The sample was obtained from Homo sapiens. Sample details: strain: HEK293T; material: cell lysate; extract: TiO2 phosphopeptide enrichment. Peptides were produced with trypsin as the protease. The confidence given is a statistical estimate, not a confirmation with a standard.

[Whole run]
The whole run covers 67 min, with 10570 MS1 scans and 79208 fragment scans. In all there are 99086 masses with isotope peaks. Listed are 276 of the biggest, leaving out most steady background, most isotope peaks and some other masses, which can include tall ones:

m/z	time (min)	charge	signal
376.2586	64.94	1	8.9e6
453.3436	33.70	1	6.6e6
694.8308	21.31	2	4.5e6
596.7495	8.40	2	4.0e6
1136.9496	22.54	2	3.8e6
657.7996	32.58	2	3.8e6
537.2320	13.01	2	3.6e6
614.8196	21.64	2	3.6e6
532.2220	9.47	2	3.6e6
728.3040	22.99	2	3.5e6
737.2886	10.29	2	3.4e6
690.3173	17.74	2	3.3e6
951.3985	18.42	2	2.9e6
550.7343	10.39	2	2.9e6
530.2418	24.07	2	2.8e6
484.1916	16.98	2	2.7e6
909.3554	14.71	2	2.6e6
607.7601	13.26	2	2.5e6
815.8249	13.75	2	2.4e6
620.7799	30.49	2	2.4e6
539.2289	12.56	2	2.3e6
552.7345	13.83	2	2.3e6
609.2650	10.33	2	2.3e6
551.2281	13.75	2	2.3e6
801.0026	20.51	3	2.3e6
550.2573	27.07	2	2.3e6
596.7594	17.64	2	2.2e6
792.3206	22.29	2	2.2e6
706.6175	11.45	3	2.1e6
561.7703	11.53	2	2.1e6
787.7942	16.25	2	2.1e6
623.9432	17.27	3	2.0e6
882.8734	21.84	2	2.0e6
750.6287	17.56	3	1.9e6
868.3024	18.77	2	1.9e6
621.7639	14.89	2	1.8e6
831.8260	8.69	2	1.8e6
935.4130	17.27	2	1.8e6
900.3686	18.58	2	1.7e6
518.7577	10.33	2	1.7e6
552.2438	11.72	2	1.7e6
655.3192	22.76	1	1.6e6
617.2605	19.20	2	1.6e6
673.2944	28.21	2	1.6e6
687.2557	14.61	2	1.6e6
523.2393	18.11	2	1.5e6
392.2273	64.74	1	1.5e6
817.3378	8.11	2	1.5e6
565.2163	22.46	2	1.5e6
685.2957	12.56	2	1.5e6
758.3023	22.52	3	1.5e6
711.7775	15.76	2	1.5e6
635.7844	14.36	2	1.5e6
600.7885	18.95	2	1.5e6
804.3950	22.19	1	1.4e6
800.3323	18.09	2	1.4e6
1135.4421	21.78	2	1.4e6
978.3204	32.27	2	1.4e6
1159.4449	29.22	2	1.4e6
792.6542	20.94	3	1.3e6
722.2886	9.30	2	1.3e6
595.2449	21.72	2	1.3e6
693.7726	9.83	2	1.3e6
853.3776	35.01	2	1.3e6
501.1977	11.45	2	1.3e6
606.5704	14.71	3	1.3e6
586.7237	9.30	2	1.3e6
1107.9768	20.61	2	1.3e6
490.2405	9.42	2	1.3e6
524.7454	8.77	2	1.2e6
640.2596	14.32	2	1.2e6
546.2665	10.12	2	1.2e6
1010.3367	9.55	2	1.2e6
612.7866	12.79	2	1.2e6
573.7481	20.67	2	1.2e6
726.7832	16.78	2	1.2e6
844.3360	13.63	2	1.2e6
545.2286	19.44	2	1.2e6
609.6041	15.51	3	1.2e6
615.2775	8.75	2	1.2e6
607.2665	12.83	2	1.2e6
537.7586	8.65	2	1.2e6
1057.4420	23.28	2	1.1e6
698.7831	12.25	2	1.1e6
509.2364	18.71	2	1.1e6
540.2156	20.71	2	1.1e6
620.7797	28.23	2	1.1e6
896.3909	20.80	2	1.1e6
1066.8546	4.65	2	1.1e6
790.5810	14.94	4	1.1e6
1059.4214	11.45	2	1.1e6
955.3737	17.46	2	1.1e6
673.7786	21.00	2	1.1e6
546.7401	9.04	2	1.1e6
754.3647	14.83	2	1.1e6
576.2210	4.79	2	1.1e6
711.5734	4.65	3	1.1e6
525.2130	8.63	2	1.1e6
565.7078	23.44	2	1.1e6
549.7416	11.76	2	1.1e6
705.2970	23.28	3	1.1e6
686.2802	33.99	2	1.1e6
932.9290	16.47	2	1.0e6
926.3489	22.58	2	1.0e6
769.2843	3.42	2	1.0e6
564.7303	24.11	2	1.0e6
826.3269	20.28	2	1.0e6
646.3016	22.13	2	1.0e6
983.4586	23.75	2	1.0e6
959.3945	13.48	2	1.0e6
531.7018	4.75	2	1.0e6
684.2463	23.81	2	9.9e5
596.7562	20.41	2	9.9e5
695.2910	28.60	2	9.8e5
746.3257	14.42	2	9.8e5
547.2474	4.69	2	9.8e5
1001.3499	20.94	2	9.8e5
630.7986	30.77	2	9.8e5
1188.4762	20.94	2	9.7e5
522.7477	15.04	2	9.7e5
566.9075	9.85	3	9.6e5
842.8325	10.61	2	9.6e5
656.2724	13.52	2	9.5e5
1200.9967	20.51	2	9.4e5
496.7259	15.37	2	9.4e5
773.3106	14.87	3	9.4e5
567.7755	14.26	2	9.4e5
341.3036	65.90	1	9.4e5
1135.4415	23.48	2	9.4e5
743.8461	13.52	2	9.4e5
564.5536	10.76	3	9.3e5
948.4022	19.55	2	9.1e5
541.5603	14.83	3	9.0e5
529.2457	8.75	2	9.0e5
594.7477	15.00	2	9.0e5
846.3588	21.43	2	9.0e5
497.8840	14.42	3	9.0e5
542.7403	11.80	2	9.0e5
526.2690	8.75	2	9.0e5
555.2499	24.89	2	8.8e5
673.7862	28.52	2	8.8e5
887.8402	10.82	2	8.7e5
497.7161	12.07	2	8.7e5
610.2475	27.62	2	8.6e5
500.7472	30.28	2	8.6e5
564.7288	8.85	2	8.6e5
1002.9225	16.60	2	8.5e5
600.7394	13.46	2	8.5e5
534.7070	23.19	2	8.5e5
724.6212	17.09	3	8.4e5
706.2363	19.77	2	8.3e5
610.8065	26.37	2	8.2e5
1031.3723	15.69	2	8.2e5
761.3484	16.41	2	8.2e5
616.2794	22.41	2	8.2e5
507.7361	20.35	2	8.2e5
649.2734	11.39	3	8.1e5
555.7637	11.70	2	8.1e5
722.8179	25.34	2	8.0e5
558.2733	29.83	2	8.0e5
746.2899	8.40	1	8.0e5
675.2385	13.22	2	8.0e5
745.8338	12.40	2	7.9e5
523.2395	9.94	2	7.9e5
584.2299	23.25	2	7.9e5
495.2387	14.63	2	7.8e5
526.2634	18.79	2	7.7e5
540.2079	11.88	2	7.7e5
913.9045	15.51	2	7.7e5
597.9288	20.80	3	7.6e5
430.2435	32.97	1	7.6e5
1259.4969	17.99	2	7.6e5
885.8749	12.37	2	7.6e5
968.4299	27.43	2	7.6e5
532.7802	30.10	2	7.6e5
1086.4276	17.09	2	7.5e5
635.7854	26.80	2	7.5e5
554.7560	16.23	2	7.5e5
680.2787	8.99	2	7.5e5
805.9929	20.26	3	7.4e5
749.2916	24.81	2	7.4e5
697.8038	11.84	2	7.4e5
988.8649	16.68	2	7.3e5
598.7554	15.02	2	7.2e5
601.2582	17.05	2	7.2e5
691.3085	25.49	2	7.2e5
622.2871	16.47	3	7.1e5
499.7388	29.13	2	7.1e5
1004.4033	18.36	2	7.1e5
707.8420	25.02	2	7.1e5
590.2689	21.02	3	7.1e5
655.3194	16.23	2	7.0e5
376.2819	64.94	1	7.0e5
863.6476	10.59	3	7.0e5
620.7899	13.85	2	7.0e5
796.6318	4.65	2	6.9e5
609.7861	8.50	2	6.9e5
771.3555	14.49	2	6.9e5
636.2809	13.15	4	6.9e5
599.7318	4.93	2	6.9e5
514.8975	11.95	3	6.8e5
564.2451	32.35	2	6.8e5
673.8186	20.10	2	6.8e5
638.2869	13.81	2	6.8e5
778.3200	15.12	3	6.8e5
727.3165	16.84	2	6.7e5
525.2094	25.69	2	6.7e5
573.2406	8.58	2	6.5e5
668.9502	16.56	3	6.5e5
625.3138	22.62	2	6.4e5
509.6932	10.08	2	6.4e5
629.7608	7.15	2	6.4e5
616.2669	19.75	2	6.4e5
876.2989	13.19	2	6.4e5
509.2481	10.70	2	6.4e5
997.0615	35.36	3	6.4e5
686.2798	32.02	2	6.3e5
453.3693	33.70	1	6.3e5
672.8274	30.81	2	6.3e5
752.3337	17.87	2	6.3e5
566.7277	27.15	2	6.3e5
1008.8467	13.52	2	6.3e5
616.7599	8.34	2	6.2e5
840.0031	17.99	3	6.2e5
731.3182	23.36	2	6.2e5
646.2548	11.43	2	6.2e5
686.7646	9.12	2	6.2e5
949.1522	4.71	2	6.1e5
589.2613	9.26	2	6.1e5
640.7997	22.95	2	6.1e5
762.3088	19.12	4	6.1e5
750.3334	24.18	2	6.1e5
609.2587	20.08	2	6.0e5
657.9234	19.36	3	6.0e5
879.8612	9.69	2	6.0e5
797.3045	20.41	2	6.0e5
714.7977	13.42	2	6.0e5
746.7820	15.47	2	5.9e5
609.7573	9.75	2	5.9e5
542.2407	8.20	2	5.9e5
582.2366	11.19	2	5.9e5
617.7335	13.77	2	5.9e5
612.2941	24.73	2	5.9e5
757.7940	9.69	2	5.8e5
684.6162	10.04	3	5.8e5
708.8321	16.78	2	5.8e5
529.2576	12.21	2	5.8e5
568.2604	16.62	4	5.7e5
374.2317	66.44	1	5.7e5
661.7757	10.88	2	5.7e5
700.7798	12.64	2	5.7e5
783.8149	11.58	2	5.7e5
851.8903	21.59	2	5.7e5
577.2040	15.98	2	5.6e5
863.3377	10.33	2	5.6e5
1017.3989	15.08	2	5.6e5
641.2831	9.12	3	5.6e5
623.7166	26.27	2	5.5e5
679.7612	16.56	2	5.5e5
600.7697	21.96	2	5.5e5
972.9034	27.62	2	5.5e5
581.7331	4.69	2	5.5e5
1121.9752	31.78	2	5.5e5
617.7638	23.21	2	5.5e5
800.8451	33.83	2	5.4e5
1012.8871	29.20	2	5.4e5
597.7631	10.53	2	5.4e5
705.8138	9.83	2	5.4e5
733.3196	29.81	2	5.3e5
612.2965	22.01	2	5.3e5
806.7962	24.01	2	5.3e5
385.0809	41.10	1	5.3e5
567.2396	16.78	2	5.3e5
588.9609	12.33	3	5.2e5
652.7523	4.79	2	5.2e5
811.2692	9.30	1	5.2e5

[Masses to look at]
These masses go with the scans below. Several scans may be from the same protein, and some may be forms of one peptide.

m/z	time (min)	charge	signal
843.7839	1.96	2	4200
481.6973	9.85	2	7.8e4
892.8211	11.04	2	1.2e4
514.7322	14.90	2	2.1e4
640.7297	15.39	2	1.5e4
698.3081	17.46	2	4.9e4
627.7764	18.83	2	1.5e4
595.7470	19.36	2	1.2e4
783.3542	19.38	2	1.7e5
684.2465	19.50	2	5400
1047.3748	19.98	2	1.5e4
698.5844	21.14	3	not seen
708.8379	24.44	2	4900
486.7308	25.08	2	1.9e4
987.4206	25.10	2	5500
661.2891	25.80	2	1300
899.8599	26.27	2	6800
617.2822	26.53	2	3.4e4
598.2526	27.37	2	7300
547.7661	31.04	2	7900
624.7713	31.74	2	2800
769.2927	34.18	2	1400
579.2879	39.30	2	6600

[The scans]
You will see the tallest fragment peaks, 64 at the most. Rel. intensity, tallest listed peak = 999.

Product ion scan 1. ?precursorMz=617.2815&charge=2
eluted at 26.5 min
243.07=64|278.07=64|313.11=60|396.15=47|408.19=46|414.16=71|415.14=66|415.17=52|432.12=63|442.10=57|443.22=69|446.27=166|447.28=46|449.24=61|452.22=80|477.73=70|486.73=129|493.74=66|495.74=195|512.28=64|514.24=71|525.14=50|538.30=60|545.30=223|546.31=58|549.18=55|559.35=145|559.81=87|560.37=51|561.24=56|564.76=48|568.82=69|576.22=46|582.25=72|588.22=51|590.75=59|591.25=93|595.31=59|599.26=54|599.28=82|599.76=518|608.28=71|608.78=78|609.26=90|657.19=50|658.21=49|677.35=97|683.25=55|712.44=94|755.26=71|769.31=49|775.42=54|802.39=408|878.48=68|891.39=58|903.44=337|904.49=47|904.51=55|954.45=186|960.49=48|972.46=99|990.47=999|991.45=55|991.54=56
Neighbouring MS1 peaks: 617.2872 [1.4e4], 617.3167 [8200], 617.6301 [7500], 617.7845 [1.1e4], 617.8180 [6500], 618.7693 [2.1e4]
Assigned peaks: y4 = 446.27, y5 = 559.35, y6 = 802.39, y7 = 903.44, y7++ = 452.22, y8 = 990.47, y8++ = 495.74, y7-H2O++ = 443.22, y8-H2O = 972.46, y8-H2O++ = 486.73, b3-H2O = 313.11, b4-H2O = 414.16, b4-NH3 = 415.14, b5-H2O = 657.19, p-H2O++ = 608.28, internal STY[+79.9663] = 432.12, p-H2O++ iso1 = 608.78
Top candidate: DQSTY[+79.9663]ISAIR (confident, 99%)
Source protein: Nuclear RNA export factor 1 (NXF1, Q9UBU9)

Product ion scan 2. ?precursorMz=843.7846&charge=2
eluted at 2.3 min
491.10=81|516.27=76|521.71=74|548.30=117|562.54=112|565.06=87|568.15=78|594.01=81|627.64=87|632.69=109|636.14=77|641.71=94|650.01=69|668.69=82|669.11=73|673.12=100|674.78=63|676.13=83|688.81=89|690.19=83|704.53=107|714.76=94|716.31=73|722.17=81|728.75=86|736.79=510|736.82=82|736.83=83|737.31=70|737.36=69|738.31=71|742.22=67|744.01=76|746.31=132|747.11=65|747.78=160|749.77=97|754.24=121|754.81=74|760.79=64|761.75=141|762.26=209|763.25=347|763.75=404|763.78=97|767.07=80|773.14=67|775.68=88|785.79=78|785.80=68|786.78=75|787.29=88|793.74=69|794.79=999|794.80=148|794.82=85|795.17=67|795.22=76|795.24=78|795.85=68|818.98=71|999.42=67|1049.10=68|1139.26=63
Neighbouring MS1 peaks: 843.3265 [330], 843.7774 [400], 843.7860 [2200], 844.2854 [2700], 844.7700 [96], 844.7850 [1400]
Assigned peaks: no assignments
Top candidate: unidentified

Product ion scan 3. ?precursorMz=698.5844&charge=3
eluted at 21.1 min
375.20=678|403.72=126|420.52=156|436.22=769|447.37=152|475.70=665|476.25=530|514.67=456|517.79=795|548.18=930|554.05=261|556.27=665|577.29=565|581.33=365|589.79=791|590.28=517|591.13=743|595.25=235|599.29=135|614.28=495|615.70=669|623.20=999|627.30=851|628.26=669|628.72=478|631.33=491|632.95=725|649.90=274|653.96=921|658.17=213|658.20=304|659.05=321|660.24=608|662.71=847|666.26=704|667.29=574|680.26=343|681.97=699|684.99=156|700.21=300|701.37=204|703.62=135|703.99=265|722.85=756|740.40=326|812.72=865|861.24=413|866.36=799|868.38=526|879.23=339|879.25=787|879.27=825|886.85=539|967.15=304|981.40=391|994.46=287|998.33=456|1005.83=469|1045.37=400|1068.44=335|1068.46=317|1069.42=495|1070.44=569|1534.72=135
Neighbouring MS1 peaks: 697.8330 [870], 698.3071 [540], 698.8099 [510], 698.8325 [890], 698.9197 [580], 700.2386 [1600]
Assigned peaks: y3 = 375.20, y4 = 476.25, y5 = 577.29, y7 = 866.36, y8 = 981.40, y9 = 1068.44, b7 = 879.25, b7-H2O = 861.24, b9-H2O++ = 548.18
Top candidate: KS[+79.9663]S[+79.9663]ADTEFSDEC[+57.0215]TTAER (tentative, 60%); else KS[+79.9663]SADT[+79.9663]EFSDEC[+57.0215]TTAER (doubtful, 10%); else KSS[+79.9663]ADT[+79.9663]EFSDEC[+57.0215]TTAER (doubtful, 10%)
Localization is not certain.
Source protein: 3'-5' RNA helicase YTHDC2 (YTHDC2, Q9H6S0)

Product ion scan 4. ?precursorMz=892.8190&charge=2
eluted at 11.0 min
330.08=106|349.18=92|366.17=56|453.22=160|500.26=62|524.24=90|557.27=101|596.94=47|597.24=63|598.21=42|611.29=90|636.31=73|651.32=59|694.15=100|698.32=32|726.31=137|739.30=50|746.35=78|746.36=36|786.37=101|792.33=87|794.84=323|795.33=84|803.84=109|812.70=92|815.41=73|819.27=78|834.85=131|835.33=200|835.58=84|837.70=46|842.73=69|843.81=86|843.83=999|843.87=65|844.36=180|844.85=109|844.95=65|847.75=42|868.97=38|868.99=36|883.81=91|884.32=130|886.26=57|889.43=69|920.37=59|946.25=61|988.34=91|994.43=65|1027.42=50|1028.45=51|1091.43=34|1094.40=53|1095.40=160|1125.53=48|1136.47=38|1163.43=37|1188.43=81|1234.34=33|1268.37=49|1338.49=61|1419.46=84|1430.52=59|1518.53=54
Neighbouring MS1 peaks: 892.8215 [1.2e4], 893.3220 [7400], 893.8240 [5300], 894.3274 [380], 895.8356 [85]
Assigned peaks: y3 = 349.18, y9 = 1094.40, y12 = 1419.46, y13 = 1518.53, b3 = 366.17, b4 = 453.22, b5 = 524.24, b8 = 920.37, b10 = 1268.37, y10-H3PO4 = 1163.43, b12-H3PO4 = 1338.49, p-H3PO4++ = 843.83, p-H2O++ = 883.81, p-NH3++ = 884.32
Top candidate: HEVSAS[+79.9663]TQS[+79.9663]T[+79.9663]PASSR (doubtful, 10%); else HEVSAS[+79.9663]TQST[+79.9663]PAS[+79.9663]SR (doubtful, 10%); else HEVSAS[+79.9663]T[+79.9663]QST[+79.9663]PASSR (doubtful, 10%); else HEVSAS[+79.9663]TQST[+79.9663]PASS[+79.9663]R (doubtful, 10%)
Localization is not certain.
Source protein: Spectrin beta chain, non-erythrocytic 1 (SPTBN1, Q01082), if the peptide is right

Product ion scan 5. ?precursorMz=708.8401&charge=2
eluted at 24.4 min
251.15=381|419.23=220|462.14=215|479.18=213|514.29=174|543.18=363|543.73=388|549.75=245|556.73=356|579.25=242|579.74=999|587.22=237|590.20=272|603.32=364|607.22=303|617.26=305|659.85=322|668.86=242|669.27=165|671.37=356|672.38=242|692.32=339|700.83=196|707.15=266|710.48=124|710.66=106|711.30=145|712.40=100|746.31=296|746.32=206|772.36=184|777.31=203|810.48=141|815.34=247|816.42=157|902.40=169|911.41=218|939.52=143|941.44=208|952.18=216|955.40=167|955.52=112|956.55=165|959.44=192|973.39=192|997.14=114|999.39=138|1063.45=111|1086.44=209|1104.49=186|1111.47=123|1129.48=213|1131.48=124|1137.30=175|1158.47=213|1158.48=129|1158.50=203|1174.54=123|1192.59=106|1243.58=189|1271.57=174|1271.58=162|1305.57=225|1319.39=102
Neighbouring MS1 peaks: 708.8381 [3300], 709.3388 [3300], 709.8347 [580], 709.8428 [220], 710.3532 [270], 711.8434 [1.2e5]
Assigned peaks: y6 = 671.37, y8 = 955.52, b3 = 462.14, b4 = 590.20, b5 = 746.31, b8 = 1086.44, b8++ = 543.73, b9++ = 579.25, p-H3PO4++ = 659.85
Top candidate: AY[+79.9663]FQRPENALK (fairly confident, 90%)
Source protein: Eukaryotic translation initiation factor 3 subunit A (EIF3A, Q14152)

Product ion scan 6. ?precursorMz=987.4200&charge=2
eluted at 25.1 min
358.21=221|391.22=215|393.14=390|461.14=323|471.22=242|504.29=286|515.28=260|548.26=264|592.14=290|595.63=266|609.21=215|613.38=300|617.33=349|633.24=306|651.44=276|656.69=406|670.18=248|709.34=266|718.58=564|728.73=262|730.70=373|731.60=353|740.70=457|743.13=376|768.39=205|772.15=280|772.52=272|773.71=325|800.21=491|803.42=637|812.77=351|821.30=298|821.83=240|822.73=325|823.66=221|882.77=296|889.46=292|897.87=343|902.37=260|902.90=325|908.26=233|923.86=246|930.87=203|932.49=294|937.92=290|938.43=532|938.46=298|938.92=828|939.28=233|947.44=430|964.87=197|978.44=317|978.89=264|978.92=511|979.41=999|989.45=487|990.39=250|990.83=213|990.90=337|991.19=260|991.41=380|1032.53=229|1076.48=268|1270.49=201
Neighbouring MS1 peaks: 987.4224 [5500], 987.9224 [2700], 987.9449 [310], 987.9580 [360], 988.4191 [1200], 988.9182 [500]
Assigned peaks: y5 = 617.33, y7 = 803.42, b5 = 633.24, b10 = 1270.49, p-H3PO4++ = 938.43, p-NH3++ = 978.89
Top candidate: RC[+57.0215]SDNT[+79.9663]EVEVSNLENK (fairly confident, 85%)
Source protein: Anillin (ANLN, Q9NQW6)

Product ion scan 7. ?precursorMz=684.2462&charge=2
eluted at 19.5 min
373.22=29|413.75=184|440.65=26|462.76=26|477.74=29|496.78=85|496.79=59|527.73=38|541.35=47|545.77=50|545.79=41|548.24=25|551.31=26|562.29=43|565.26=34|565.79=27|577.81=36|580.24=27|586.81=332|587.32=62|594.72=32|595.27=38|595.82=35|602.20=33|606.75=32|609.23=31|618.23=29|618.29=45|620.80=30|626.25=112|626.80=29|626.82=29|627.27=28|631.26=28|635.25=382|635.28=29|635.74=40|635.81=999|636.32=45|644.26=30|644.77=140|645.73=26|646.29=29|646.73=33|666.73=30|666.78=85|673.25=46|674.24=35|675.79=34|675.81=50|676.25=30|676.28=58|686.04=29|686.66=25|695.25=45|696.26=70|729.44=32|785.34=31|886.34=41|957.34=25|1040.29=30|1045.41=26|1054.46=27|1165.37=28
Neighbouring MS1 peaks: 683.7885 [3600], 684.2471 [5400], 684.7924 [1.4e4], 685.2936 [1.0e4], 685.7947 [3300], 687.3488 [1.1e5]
Assigned peaks: y4 = 695.25, y6 = 957.34, p-H3PO4++ = 635.25
Top candidate: S[+79.9663]RSFDY[+79.9663]NYR (tentative, 50%); else SRS[+79.9663]FDY[+79.9663]NYR (doubtful, 30%); else S[+79.9663]RSFDYNY[+79.9663]R (doubtful, 5%)
Localization is not certain.
Source protein: Serine/arginine-rich splicing factor 10 (SRSF10, O75494)

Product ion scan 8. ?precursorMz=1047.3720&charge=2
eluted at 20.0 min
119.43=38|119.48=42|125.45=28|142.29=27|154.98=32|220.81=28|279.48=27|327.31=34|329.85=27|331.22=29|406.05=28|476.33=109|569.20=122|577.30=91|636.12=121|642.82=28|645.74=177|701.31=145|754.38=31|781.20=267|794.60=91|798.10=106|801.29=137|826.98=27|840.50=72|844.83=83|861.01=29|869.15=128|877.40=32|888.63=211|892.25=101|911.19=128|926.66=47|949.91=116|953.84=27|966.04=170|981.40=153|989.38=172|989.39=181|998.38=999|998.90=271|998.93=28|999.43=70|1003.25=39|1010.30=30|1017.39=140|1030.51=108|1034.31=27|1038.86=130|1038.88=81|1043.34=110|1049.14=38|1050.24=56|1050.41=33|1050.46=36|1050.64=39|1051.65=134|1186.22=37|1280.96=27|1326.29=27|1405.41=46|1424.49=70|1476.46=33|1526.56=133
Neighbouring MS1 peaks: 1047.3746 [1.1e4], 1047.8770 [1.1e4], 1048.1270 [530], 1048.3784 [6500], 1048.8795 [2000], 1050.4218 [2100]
Assigned peaks: y5 = 577.30, y8 = 981.40, y11 = 1424.49, b5 = 569.20, y9-H3PO4 = 1050.41, b7-H3PO4 = 701.31, p-H3PO4++ = 998.38, p-NH3++ = 1038.86
Top candidate: KS[+79.9663]SADTEFS[+79.9663]DEC[+57.0215]TTAER (tentative, 45%); else KSS[+79.9663]ADTEFS[+79.9663]DEC[+57.0215]TTAER (tentative, 40%); else KSSADT[+79.9663]EFS[+79.9663]DEC[+57.0215]TTAER (doubtful, 5%)
Localization is not certain.
Source protein: 3'-5' RNA helicase YTHDC2 (YTHDC2, Q9H6S0)

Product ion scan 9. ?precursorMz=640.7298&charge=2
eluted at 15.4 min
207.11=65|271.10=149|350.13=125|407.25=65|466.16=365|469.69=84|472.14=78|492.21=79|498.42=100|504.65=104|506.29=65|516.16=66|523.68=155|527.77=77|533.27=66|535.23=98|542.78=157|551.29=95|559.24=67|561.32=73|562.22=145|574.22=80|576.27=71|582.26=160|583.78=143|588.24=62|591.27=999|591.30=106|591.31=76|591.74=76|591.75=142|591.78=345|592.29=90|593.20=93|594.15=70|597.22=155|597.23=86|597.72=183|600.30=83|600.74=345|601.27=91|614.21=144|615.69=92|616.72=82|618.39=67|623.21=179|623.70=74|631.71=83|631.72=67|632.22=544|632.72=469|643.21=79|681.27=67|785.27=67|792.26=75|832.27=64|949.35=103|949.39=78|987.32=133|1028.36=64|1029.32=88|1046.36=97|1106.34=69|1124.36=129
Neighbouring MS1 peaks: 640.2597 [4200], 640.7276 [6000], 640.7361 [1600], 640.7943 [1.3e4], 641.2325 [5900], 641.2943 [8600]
Assigned peaks: y5++ = 466.16, y6 = 1046.36, y6++ = 523.68, y7++ = 597.22, b3 = 350.13, b7 = 1106.34, y6-NH3 = 1029.32, a2 = 207.11, p-H3PO4++ = 591.74, p-H2O++ = 631.72, p-NH3++ = 632.22, y7++ iso1 = 597.72
Top candidate: SFDY[+79.9663]NY[+79.9663]RR (confident, 99%)
Source protein: Serine/arginine-rich splicing factor 10 (SRSF10, O75494)

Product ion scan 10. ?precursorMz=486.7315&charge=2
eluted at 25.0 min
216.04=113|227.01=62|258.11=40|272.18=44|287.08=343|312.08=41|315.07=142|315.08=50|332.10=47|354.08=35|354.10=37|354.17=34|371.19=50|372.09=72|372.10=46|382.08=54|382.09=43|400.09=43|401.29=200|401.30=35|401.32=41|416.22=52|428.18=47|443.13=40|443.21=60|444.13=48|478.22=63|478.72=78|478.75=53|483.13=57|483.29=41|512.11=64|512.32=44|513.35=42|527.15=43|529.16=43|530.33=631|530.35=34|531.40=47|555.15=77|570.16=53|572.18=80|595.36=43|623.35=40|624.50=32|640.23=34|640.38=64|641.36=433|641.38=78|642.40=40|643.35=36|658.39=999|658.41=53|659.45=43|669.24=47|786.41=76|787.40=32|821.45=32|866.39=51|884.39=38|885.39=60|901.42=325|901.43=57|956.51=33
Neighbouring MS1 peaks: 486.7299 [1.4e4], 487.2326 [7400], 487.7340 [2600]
Assigned peaks: y3 = 401.29, y4 = 530.33, y5 = 658.39, y6 = 901.42, b2 = 315.07, b3 = 443.13, b4 = 572.18, y4-H2O = 512.32, y5-H2O = 640.38, y5-NH3 = 641.36, y6-NH3 = 884.39, b4-NH3 = 555.15, a2 = 287.08, p-NH3++ = 478.22, internal QE = 258.11, internal QEL = 371.19, internal Y[+79.9663]Q = 372.09, imm. Y(ph) = 216.04
Top candidate: AY[+79.9663]QELLR (confident, 99%)
Source protein: Protein PALS1 (PALS1, Q8N3R9)

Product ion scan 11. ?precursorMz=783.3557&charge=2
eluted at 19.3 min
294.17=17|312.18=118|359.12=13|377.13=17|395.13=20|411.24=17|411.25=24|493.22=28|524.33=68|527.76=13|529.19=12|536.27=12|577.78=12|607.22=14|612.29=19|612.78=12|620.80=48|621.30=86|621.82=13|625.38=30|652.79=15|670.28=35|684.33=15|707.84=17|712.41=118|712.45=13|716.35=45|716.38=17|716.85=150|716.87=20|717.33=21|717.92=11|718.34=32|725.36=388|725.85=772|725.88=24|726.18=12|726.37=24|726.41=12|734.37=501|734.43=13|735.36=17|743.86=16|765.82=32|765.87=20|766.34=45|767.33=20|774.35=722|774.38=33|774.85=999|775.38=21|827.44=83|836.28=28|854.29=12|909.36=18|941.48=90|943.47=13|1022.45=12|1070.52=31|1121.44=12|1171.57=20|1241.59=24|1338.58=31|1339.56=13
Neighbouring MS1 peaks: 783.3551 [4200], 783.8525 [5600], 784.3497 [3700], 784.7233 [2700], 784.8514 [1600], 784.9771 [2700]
Assigned peaks: y2 = 312.18, y3 = 411.24, y4 = 524.33, y5 = 625.38, y6 = 712.41, y7 = 827.44, y8 = 941.48, y9 = 1070.52, y10 = 1171.57, y11 = 1338.58, b3 = 395.13, b7 = 854.29, y2-H2O = 294.17, y10-NH3++ = 577.78, y11-H3PO4++ = 620.80, b3-H2O = 377.13, b7-H2O = 836.28, p-H3PO4++ = 734.37, p-H2O++ = 774.35, p-NH3++ = 774.85, internal END = 359.12
Top candidate: QVS[+79.9663]TENDSTLVHR (confident, 98%)
Source protein: E3 ubiquitin-protein ligase MYCBP2 (MYCBP2, O75592)

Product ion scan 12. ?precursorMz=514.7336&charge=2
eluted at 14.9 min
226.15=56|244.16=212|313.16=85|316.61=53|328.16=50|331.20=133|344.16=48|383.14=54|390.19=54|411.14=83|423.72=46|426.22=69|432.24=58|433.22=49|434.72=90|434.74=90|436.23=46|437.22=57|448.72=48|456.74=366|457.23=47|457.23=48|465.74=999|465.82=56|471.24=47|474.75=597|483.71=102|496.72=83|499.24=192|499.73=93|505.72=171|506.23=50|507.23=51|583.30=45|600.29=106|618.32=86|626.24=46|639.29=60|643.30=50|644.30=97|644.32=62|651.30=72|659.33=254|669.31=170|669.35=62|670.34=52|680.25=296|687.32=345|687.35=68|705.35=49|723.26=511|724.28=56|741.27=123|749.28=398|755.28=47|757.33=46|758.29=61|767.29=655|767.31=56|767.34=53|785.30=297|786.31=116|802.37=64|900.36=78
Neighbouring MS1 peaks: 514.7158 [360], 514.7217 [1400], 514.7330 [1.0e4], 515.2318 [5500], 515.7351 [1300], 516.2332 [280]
Assigned peaks: y2 = 244.16, y3 = 331.20, y4 = 432.24, y5 = 618.32, b3 = 411.14, b6 = 785.30, y6-H3PO4 = 687.35, y6-H2O = 767.31, b3-H3PO4 = 313.16, b4-H3PO4 = 499.24, b5-H3PO4 = 600.29, b5-H2O = 680.25, b6-H3PO4 = 687.32, b6-H2O = 767.29, b6-H3PO4++ = 344.16, a3 = 383.14, p-H3PO4++ = 465.74, p-H2O++ = 505.72
Top candidate: SRS[+79.9663]WTSPK (tentative, 60%); else S[+79.9663]RSWTSPK (tentative, 40%)
Localization is not certain.
Source protein: Serine/arginine-rich splicing factor 10 (SRSF10, O75494)

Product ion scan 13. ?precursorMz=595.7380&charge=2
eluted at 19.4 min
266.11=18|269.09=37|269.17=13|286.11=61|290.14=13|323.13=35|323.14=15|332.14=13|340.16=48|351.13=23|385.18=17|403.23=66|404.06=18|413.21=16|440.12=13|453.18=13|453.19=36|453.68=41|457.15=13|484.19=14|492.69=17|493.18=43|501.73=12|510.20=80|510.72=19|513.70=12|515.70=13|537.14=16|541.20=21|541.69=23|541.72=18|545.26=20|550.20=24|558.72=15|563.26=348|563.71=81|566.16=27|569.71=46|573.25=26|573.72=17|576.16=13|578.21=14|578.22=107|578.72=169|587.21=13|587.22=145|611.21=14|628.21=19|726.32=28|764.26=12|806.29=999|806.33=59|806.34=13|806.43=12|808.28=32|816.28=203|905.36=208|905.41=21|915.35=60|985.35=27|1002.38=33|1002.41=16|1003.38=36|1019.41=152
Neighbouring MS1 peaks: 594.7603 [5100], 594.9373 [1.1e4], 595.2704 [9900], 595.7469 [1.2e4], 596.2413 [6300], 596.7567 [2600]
Assigned peaks: y2 = 290.14, y3 = 403.23, y4 = 563.26, y5 = 806.29, y6 = 905.36, y6++ = 453.18, y7 = 1019.41, y7++ = 510.20, b3 = 286.11, b4 = 385.18, b5 = 628.21, y4-H2O = 545.26, y7-NH3 = 1002.38, y8-NH3++ = 558.72, b3-NH3 = 269.09, p-NH3++ = 587.22, internal NVY[+79.9663] = 457.15, y7-NH3 iso1 = 1003.38
Top candidate: GNNVY[+79.9663]C[+57.0215]LDR (confident, 99%)
Source protein: Coatomer subunit alpha (COPA, P53621)

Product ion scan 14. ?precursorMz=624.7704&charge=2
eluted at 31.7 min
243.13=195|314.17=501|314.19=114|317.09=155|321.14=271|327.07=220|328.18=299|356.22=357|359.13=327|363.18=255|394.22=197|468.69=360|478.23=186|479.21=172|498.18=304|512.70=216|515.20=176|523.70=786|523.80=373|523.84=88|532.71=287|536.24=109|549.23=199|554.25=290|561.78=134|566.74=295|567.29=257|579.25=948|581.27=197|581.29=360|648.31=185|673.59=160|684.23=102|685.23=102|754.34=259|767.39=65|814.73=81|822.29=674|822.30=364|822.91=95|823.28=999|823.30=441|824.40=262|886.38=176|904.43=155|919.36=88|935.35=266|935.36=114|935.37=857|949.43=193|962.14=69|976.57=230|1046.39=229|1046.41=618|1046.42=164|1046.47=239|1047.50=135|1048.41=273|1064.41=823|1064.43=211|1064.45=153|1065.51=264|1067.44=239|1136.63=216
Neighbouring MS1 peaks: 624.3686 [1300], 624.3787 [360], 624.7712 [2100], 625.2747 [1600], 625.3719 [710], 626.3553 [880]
Assigned peaks: y3 = 363.18, y5 = 579.25, y6 = 822.29, y7 = 935.37, y8 = 1064.41, y8++ = 532.71, b3 = 314.17, y8-H2O = 1046.41, y8-H2O++ = 523.70, internal IEI = 356.22
Top candidate: AIEIY[+79.9663]TDMGR (confident, 99%)
Source protein: Alpha-soluble NSF attachment protein (NAPA, P54920)

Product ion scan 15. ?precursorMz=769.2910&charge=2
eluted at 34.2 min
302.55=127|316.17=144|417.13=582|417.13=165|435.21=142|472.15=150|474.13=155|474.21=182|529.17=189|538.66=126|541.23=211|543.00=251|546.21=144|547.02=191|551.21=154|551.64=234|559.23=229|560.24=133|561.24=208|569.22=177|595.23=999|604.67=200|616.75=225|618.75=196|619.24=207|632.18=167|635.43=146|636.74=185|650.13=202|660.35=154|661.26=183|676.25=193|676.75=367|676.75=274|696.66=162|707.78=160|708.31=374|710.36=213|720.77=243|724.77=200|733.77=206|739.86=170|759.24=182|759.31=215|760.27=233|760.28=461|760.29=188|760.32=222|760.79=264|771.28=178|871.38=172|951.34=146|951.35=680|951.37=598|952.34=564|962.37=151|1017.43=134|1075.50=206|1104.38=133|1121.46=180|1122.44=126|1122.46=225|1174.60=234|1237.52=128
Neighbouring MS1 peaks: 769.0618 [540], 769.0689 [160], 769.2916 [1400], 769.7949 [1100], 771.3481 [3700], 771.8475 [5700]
Assigned peaks: y4 = 595.23, y5 = 708.31, y6 = 951.34, y8 = 1121.46, y8++ = 561.24, y9++ = 618.75, y10++ = 676.25, y11++ = 733.77, b4 = 417.13, y11-H2O++ = 724.77, b6-H2O = 569.22, p-H2O++ = 760.28, internal DGIY[+79.9663] = 529.17, y10++ iso1 = 676.75, y8 iso1 = 1122.46
Top candidate: ADDDGIY[+79.9663]LC[+57.0215]EMR (confident, 99%)
Source protein: Obscurin-like protein 1 (OBSL1, O75147)

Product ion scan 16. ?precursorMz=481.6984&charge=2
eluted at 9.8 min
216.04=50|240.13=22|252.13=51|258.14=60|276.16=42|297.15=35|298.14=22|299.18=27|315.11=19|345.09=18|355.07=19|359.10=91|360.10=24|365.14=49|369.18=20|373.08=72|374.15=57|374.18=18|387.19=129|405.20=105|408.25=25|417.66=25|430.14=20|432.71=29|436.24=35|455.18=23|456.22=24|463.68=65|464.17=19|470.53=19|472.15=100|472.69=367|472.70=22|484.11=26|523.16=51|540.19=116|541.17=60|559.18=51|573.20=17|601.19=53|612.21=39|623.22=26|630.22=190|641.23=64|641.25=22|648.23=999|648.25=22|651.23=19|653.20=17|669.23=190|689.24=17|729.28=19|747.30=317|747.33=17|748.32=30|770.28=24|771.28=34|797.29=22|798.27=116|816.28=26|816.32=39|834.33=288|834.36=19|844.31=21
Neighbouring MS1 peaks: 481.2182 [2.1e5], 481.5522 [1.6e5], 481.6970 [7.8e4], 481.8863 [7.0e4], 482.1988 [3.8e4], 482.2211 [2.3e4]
Assigned peaks: y2 = 276.16, y3 = 405.20, y4 = 648.23, y5 = 747.30, y5++ = 374.15, y6 = 834.33, y6++ = 417.66, b6 = 816.28, y2-H2O = 258.14, y3-H2O = 387.19, y4-H2O = 630.22, y5-H2O = 729.28, y5-H2O++ = 365.14, y6-H2O = 816.32, b3-H2O = 297.15, b3-NH3 = 298.14, b4-H2O = 540.19, b4-NH3 = 541.17, b5-H2O = 669.23, b6-H2O = 798.27, p-H3PO4++ = 432.71, p-H2O++ = 472.69, internal SVY[+79.9663] = 430.14, internal VY[+79.9663]E = 472.15, internal SVY[+79.9663]E = 559.18, internal VY[+79.9663]EE = 601.19
Top candidate: QSVY[+79.9663]EEK (confident, 99%)
Source protein: Eukaryotic translation initiation factor 3 subunit A (EIF3A, Q14152)

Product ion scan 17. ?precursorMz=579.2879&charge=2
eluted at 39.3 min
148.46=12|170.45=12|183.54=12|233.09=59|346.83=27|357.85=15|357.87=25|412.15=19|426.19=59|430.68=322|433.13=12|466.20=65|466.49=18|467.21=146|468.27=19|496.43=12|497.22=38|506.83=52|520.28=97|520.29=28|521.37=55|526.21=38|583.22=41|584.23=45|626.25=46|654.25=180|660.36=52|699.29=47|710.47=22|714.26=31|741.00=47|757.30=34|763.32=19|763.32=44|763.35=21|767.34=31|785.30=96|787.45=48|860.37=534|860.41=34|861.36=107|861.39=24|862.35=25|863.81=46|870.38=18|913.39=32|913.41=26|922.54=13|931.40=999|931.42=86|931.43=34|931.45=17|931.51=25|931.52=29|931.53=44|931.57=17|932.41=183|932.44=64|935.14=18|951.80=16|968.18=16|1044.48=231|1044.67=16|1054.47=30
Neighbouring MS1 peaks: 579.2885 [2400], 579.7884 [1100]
Assigned peaks: y4 = 520.28, y5 = 763.32, y6 = 860.37, y6++ = 430.68, y7 = 931.40, y7++ = 466.20, y8 = 1044.48, y7-H2O = 913.39, internal PY[+79.9663]LE = 583.22, internal PY[+79.9663]LEM = 714.26
Top candidate: ILAPY[+79.9663]LEMK (confident, 99%)
Source protein: THO complex subunit 1 (THOC1, Q96FV9)

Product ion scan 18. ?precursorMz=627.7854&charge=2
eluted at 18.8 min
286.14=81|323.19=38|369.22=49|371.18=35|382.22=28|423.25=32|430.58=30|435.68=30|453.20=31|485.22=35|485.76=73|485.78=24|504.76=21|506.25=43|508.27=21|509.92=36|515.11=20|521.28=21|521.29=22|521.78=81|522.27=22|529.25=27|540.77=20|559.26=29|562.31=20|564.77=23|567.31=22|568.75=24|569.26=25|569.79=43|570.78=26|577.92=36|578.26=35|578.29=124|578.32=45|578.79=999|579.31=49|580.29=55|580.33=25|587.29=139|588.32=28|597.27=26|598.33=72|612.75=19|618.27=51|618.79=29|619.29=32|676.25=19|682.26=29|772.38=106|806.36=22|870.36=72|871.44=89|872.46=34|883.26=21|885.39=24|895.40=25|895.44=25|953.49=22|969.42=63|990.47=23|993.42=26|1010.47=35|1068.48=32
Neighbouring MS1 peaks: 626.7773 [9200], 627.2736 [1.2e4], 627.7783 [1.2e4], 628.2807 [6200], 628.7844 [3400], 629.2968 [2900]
Assigned peaks: y7 = 870.36, y7++ = 435.68, y8 = 969.42, y8++ = 485.22, y9 = 1068.48, b3 = 286.14, b6 = 598.33, b9 = 993.42, y5-H3PO4 = 559.26, y7-H3PO4 = 772.38, y8-H3PO4 = 871.44, y9-H3PO4++ = 485.76, y10-H3PO4++ = 521.28, b6-H2O = 580.33, b9-H3PO4 = 895.44, b10-H3PO4 = 1010.47, p-H3PO4++ = 578.79, p-H2O++ = 618.79, p-H2O++ iso1 = 619.29
Top candidate: DAVVGRPS[+79.9663]MDK (confident, 99%)
Source protein: Atlastin-3 (ATL3, Q6DD88)

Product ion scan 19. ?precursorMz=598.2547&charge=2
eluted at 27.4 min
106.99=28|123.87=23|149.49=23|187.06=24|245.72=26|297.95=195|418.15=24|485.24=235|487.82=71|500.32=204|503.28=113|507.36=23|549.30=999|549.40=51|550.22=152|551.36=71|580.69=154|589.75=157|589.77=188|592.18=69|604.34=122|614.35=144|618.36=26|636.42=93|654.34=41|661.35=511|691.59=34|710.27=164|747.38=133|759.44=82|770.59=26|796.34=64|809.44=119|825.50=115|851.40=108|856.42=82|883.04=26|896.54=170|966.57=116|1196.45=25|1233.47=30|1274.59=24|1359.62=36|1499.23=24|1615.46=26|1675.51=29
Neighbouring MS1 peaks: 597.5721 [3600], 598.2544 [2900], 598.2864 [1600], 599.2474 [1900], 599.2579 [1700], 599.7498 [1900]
Assigned peaks: y4 = 503.28, y5 = 604.34, y6 = 661.35, b5 = 592.18, p-NH3++ = 589.75
Top candidate: GSY[+79.9663]FGTENLK (tentative, 45%); else GS[+79.9663]YFGTENLK (tentative, 45%)
Localization is not certain.
Source protein: Nuclear RNA export factor 1 (NXF1, Q9UBU9)

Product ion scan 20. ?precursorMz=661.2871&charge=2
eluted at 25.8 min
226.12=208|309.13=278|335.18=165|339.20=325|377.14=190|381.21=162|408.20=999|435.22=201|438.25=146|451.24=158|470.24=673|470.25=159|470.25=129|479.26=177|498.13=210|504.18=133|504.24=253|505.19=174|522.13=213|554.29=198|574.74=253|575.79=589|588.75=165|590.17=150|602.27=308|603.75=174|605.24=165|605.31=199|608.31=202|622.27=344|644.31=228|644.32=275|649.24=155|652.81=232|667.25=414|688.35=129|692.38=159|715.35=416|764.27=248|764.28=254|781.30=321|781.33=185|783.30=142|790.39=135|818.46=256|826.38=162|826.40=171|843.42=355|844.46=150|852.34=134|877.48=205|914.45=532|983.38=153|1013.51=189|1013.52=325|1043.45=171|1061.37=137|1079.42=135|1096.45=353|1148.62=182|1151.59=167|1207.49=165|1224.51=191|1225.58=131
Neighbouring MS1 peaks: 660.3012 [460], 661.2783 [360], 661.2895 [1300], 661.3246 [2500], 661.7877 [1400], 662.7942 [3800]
Assigned peaks: y3 = 504.18, y4 = 667.25, y5 = 781.30, y6 = 852.34, y7 = 983.38, y8 = 1096.45, y9 = 1224.51, b2 = 226.12, b3 = 339.20, b4 = 470.24, y4-H2O = 649.24, y5-NH3 = 764.27, y8-NH3 = 1079.42, y9-NH3 = 1207.49
Top candidate: PQLMANYY[+79.9663]NK (leaning, 80%); else PQLMANY[+79.9663]YNK (doubtful, 20%)
Localization is not certain.
Source protein: Eukaryotic translation initiation factor 3 subunit A (EIF3A, Q14152)

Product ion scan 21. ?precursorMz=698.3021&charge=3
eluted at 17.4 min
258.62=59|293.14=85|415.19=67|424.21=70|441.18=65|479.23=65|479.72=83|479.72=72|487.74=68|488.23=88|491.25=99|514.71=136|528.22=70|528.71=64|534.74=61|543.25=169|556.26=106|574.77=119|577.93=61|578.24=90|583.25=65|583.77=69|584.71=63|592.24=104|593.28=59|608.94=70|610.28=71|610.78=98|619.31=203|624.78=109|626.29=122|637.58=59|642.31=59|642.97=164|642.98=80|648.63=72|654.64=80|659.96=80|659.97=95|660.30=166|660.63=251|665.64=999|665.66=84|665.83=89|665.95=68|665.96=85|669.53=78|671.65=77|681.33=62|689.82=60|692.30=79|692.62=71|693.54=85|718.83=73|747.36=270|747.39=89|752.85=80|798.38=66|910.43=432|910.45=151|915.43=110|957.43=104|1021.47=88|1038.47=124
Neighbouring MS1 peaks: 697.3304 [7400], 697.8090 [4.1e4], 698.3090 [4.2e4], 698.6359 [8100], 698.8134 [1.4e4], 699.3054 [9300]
Assigned peaks: y5 = 491.25, y6 = 619.31, y7 = 747.36, y8 = 910.43, y9 = 1038.47, y10++ = 583.77, y15+++ = 577.93, b9++ = 528.22, b10++ = 592.24, y9-NH3 = 1021.47, y10-H2O++ = 574.77, b8-H3PO4++ = 415.19, b9-H3PO4 = 957.43, b9-H3PO4++ = 479.23, b10-H3PO4++ = 543.25, b11-H3PO4++ = 624.78, b13-H3PO4++ = 752.85, p-H3PO4+++ = 665.64, p-H2O+++ = 692.30, p-NH3+++ = 692.62, b9-H3PO4++ iso1 = 479.72
Top candidate: S[+79.9663]PPHHSGFQQYQQADASK (tentative, 55%); else SPPHHS[+79.9663]GFQQYQQADASK (doubtful, 35%)
Localization is not certain.
Source protein: Nonsense-mediated mRNA decay factor SMG7 (SMG7, Q92540)

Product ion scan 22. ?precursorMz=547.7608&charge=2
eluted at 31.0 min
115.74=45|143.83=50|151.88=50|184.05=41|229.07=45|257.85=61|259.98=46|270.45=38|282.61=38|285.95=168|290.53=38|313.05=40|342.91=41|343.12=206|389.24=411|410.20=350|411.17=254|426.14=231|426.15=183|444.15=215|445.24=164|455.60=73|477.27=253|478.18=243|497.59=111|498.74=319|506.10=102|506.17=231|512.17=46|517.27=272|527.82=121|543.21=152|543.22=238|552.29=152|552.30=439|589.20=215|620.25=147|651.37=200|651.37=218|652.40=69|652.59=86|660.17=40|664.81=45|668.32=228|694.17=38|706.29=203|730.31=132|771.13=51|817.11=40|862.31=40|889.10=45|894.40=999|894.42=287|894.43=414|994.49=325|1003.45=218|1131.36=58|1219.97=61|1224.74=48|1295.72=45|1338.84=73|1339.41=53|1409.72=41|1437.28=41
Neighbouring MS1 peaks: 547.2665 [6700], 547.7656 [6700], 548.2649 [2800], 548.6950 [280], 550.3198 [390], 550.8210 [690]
Assigned peaks: y3 = 389.24, y4 = 552.30, y5 = 651.37, y6 = 894.40, b3 = 444.15, b4 = 543.22, b5 = 706.29, b3-H2O = 426.14, internal Y[+79.9663]VY = 506.17
Top candidate: TVY[+79.9663]VYLEK (fairly confident, 95%)
Source protein: Cohesin subunit SA-2 (STAG2, Q8N3U4)

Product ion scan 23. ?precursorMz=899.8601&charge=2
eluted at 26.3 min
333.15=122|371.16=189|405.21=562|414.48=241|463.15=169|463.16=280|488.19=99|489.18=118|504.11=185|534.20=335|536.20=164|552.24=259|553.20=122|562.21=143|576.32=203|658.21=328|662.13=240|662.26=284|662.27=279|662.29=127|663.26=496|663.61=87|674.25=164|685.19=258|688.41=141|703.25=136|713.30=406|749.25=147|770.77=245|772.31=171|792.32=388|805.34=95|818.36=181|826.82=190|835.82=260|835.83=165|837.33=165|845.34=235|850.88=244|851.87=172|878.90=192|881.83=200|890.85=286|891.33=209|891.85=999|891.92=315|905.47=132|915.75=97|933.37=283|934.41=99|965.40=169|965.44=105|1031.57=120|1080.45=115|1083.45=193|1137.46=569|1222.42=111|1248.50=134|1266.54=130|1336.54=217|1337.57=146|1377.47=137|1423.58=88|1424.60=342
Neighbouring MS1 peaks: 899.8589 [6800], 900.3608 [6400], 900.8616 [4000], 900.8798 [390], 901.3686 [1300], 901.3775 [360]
Assigned peaks: y4 = 405.21, y7 = 818.36, y8 = 933.37, y9 = 1080.45, y10 = 1137.46, y12 = 1336.54, y13 = 1423.58, y14++ = 792.32, y15++ = 835.83, b5 = 463.16, b6 = 534.20, b7 = 662.26, y11-NH3 = 1248.50, y15-H2O++ = 826.82, b13-NH3 = 1377.47, p-H3PO4++ = 850.88, p-H2O++ = 890.85, p-NH3++ = 891.33
Top candidate: GASC[+57.0215]SAQGFDY[+79.9663]GLGNSK (confident, 99%)
Source protein: E3 ubiquitin-protein ligase MYCBP2 (MYCBP2, O75592)

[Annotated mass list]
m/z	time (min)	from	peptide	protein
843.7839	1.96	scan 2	unknown	-
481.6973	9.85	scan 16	QSVY[+79.9663]EEK	EIF3A
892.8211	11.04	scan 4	HEVSAS[+79.9663]TQS[+79.9663]T[+79.9663]PASSR (only a guess)	SPTBN1, if the peptide is right
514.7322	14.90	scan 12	SRS[+79.9663]WTSPK (site uncertain)	SRSF10
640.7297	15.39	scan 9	SFDY[+79.9663]NY[+79.9663]RR	SRSF10
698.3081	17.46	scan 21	S[+79.9663]PPHHSGFQQYQQADASK (site uncertain)	SMG7
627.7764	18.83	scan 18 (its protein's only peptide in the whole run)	DAVVGRPS[+79.9663]MDK	ATL3 (rests on one peptide)
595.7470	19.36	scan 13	GNNVY[+79.9663]C[+57.0215]LDR	COPA
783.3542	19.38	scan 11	QVS[+79.9663]TENDSTLVHR	MYCBP2
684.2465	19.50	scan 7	S[+79.9663]RSFDY[+79.9663]NYR (site uncertain)	SRSF10
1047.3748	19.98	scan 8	KS[+79.9663]SADTEFS[+79.9663]DEC[+57.0215]TTAER (site uncertain)	YTHDC2
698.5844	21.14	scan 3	KS[+79.9663]S[+79.9663]ADTEFSDEC[+57.0215]TTAER (site uncertain)	YTHDC2
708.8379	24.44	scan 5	AY[+79.9663]FQRPENALK	EIF3A
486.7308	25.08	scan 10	AY[+79.9663]QELLR	PALS1
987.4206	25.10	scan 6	RC[+57.0215]SDNT[+79.9663]EVEVSNLENK	ANLN
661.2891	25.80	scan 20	PQLMANYY[+79.9663]NK (site uncertain)	EIF3A
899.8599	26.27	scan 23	GASC[+57.0215]SAQGFDY[+79.9663]GLGNSK	MYCBP2
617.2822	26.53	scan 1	DQSTY[+79.9663]ISAIR	NXF1
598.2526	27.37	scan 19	GSY[+79.9663]FGTENLK (site uncertain)	NXF1
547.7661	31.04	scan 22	TVY[+79.9663]VYLEK	STAG2
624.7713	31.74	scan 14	AIEIY[+79.9663]TDMGR	NAPA
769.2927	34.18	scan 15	ADDDGIY[+79.9663]LC[+57.0215]EMR	OBSL1
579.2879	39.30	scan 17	ILAPY[+79.9663]LEMK	THOC1

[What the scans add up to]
- Scans 1 and 19: 2 peptides of Nuclear RNA export factor 1 (NXF1, Q9UBU9). These scans cover residues 333-342 and 375-384 of its 619 residues.
- Scans 5, 16 and 20: 3 peptides of Eukaryotic translation initiation factor 3 subunit A (EIF3A, Q14152). These scans cover residues 3-13, 269-278 and 769-775 of its 1382 residues.
- Scans 7, 9 and 12: 3 peptides of Serine/arginine-rich splicing factor 10 (SRSF10, O75494). These scans cover residues 131-140 and 251-258 of its 262 residues.
- Scans 11 and 23: 2 peptides of E3 ubiquitin-protein ligase MYCBP2 (MYCBP2, O75592). These scans cover residues 1622-1634 and 2697-2713 of its 4678 residues.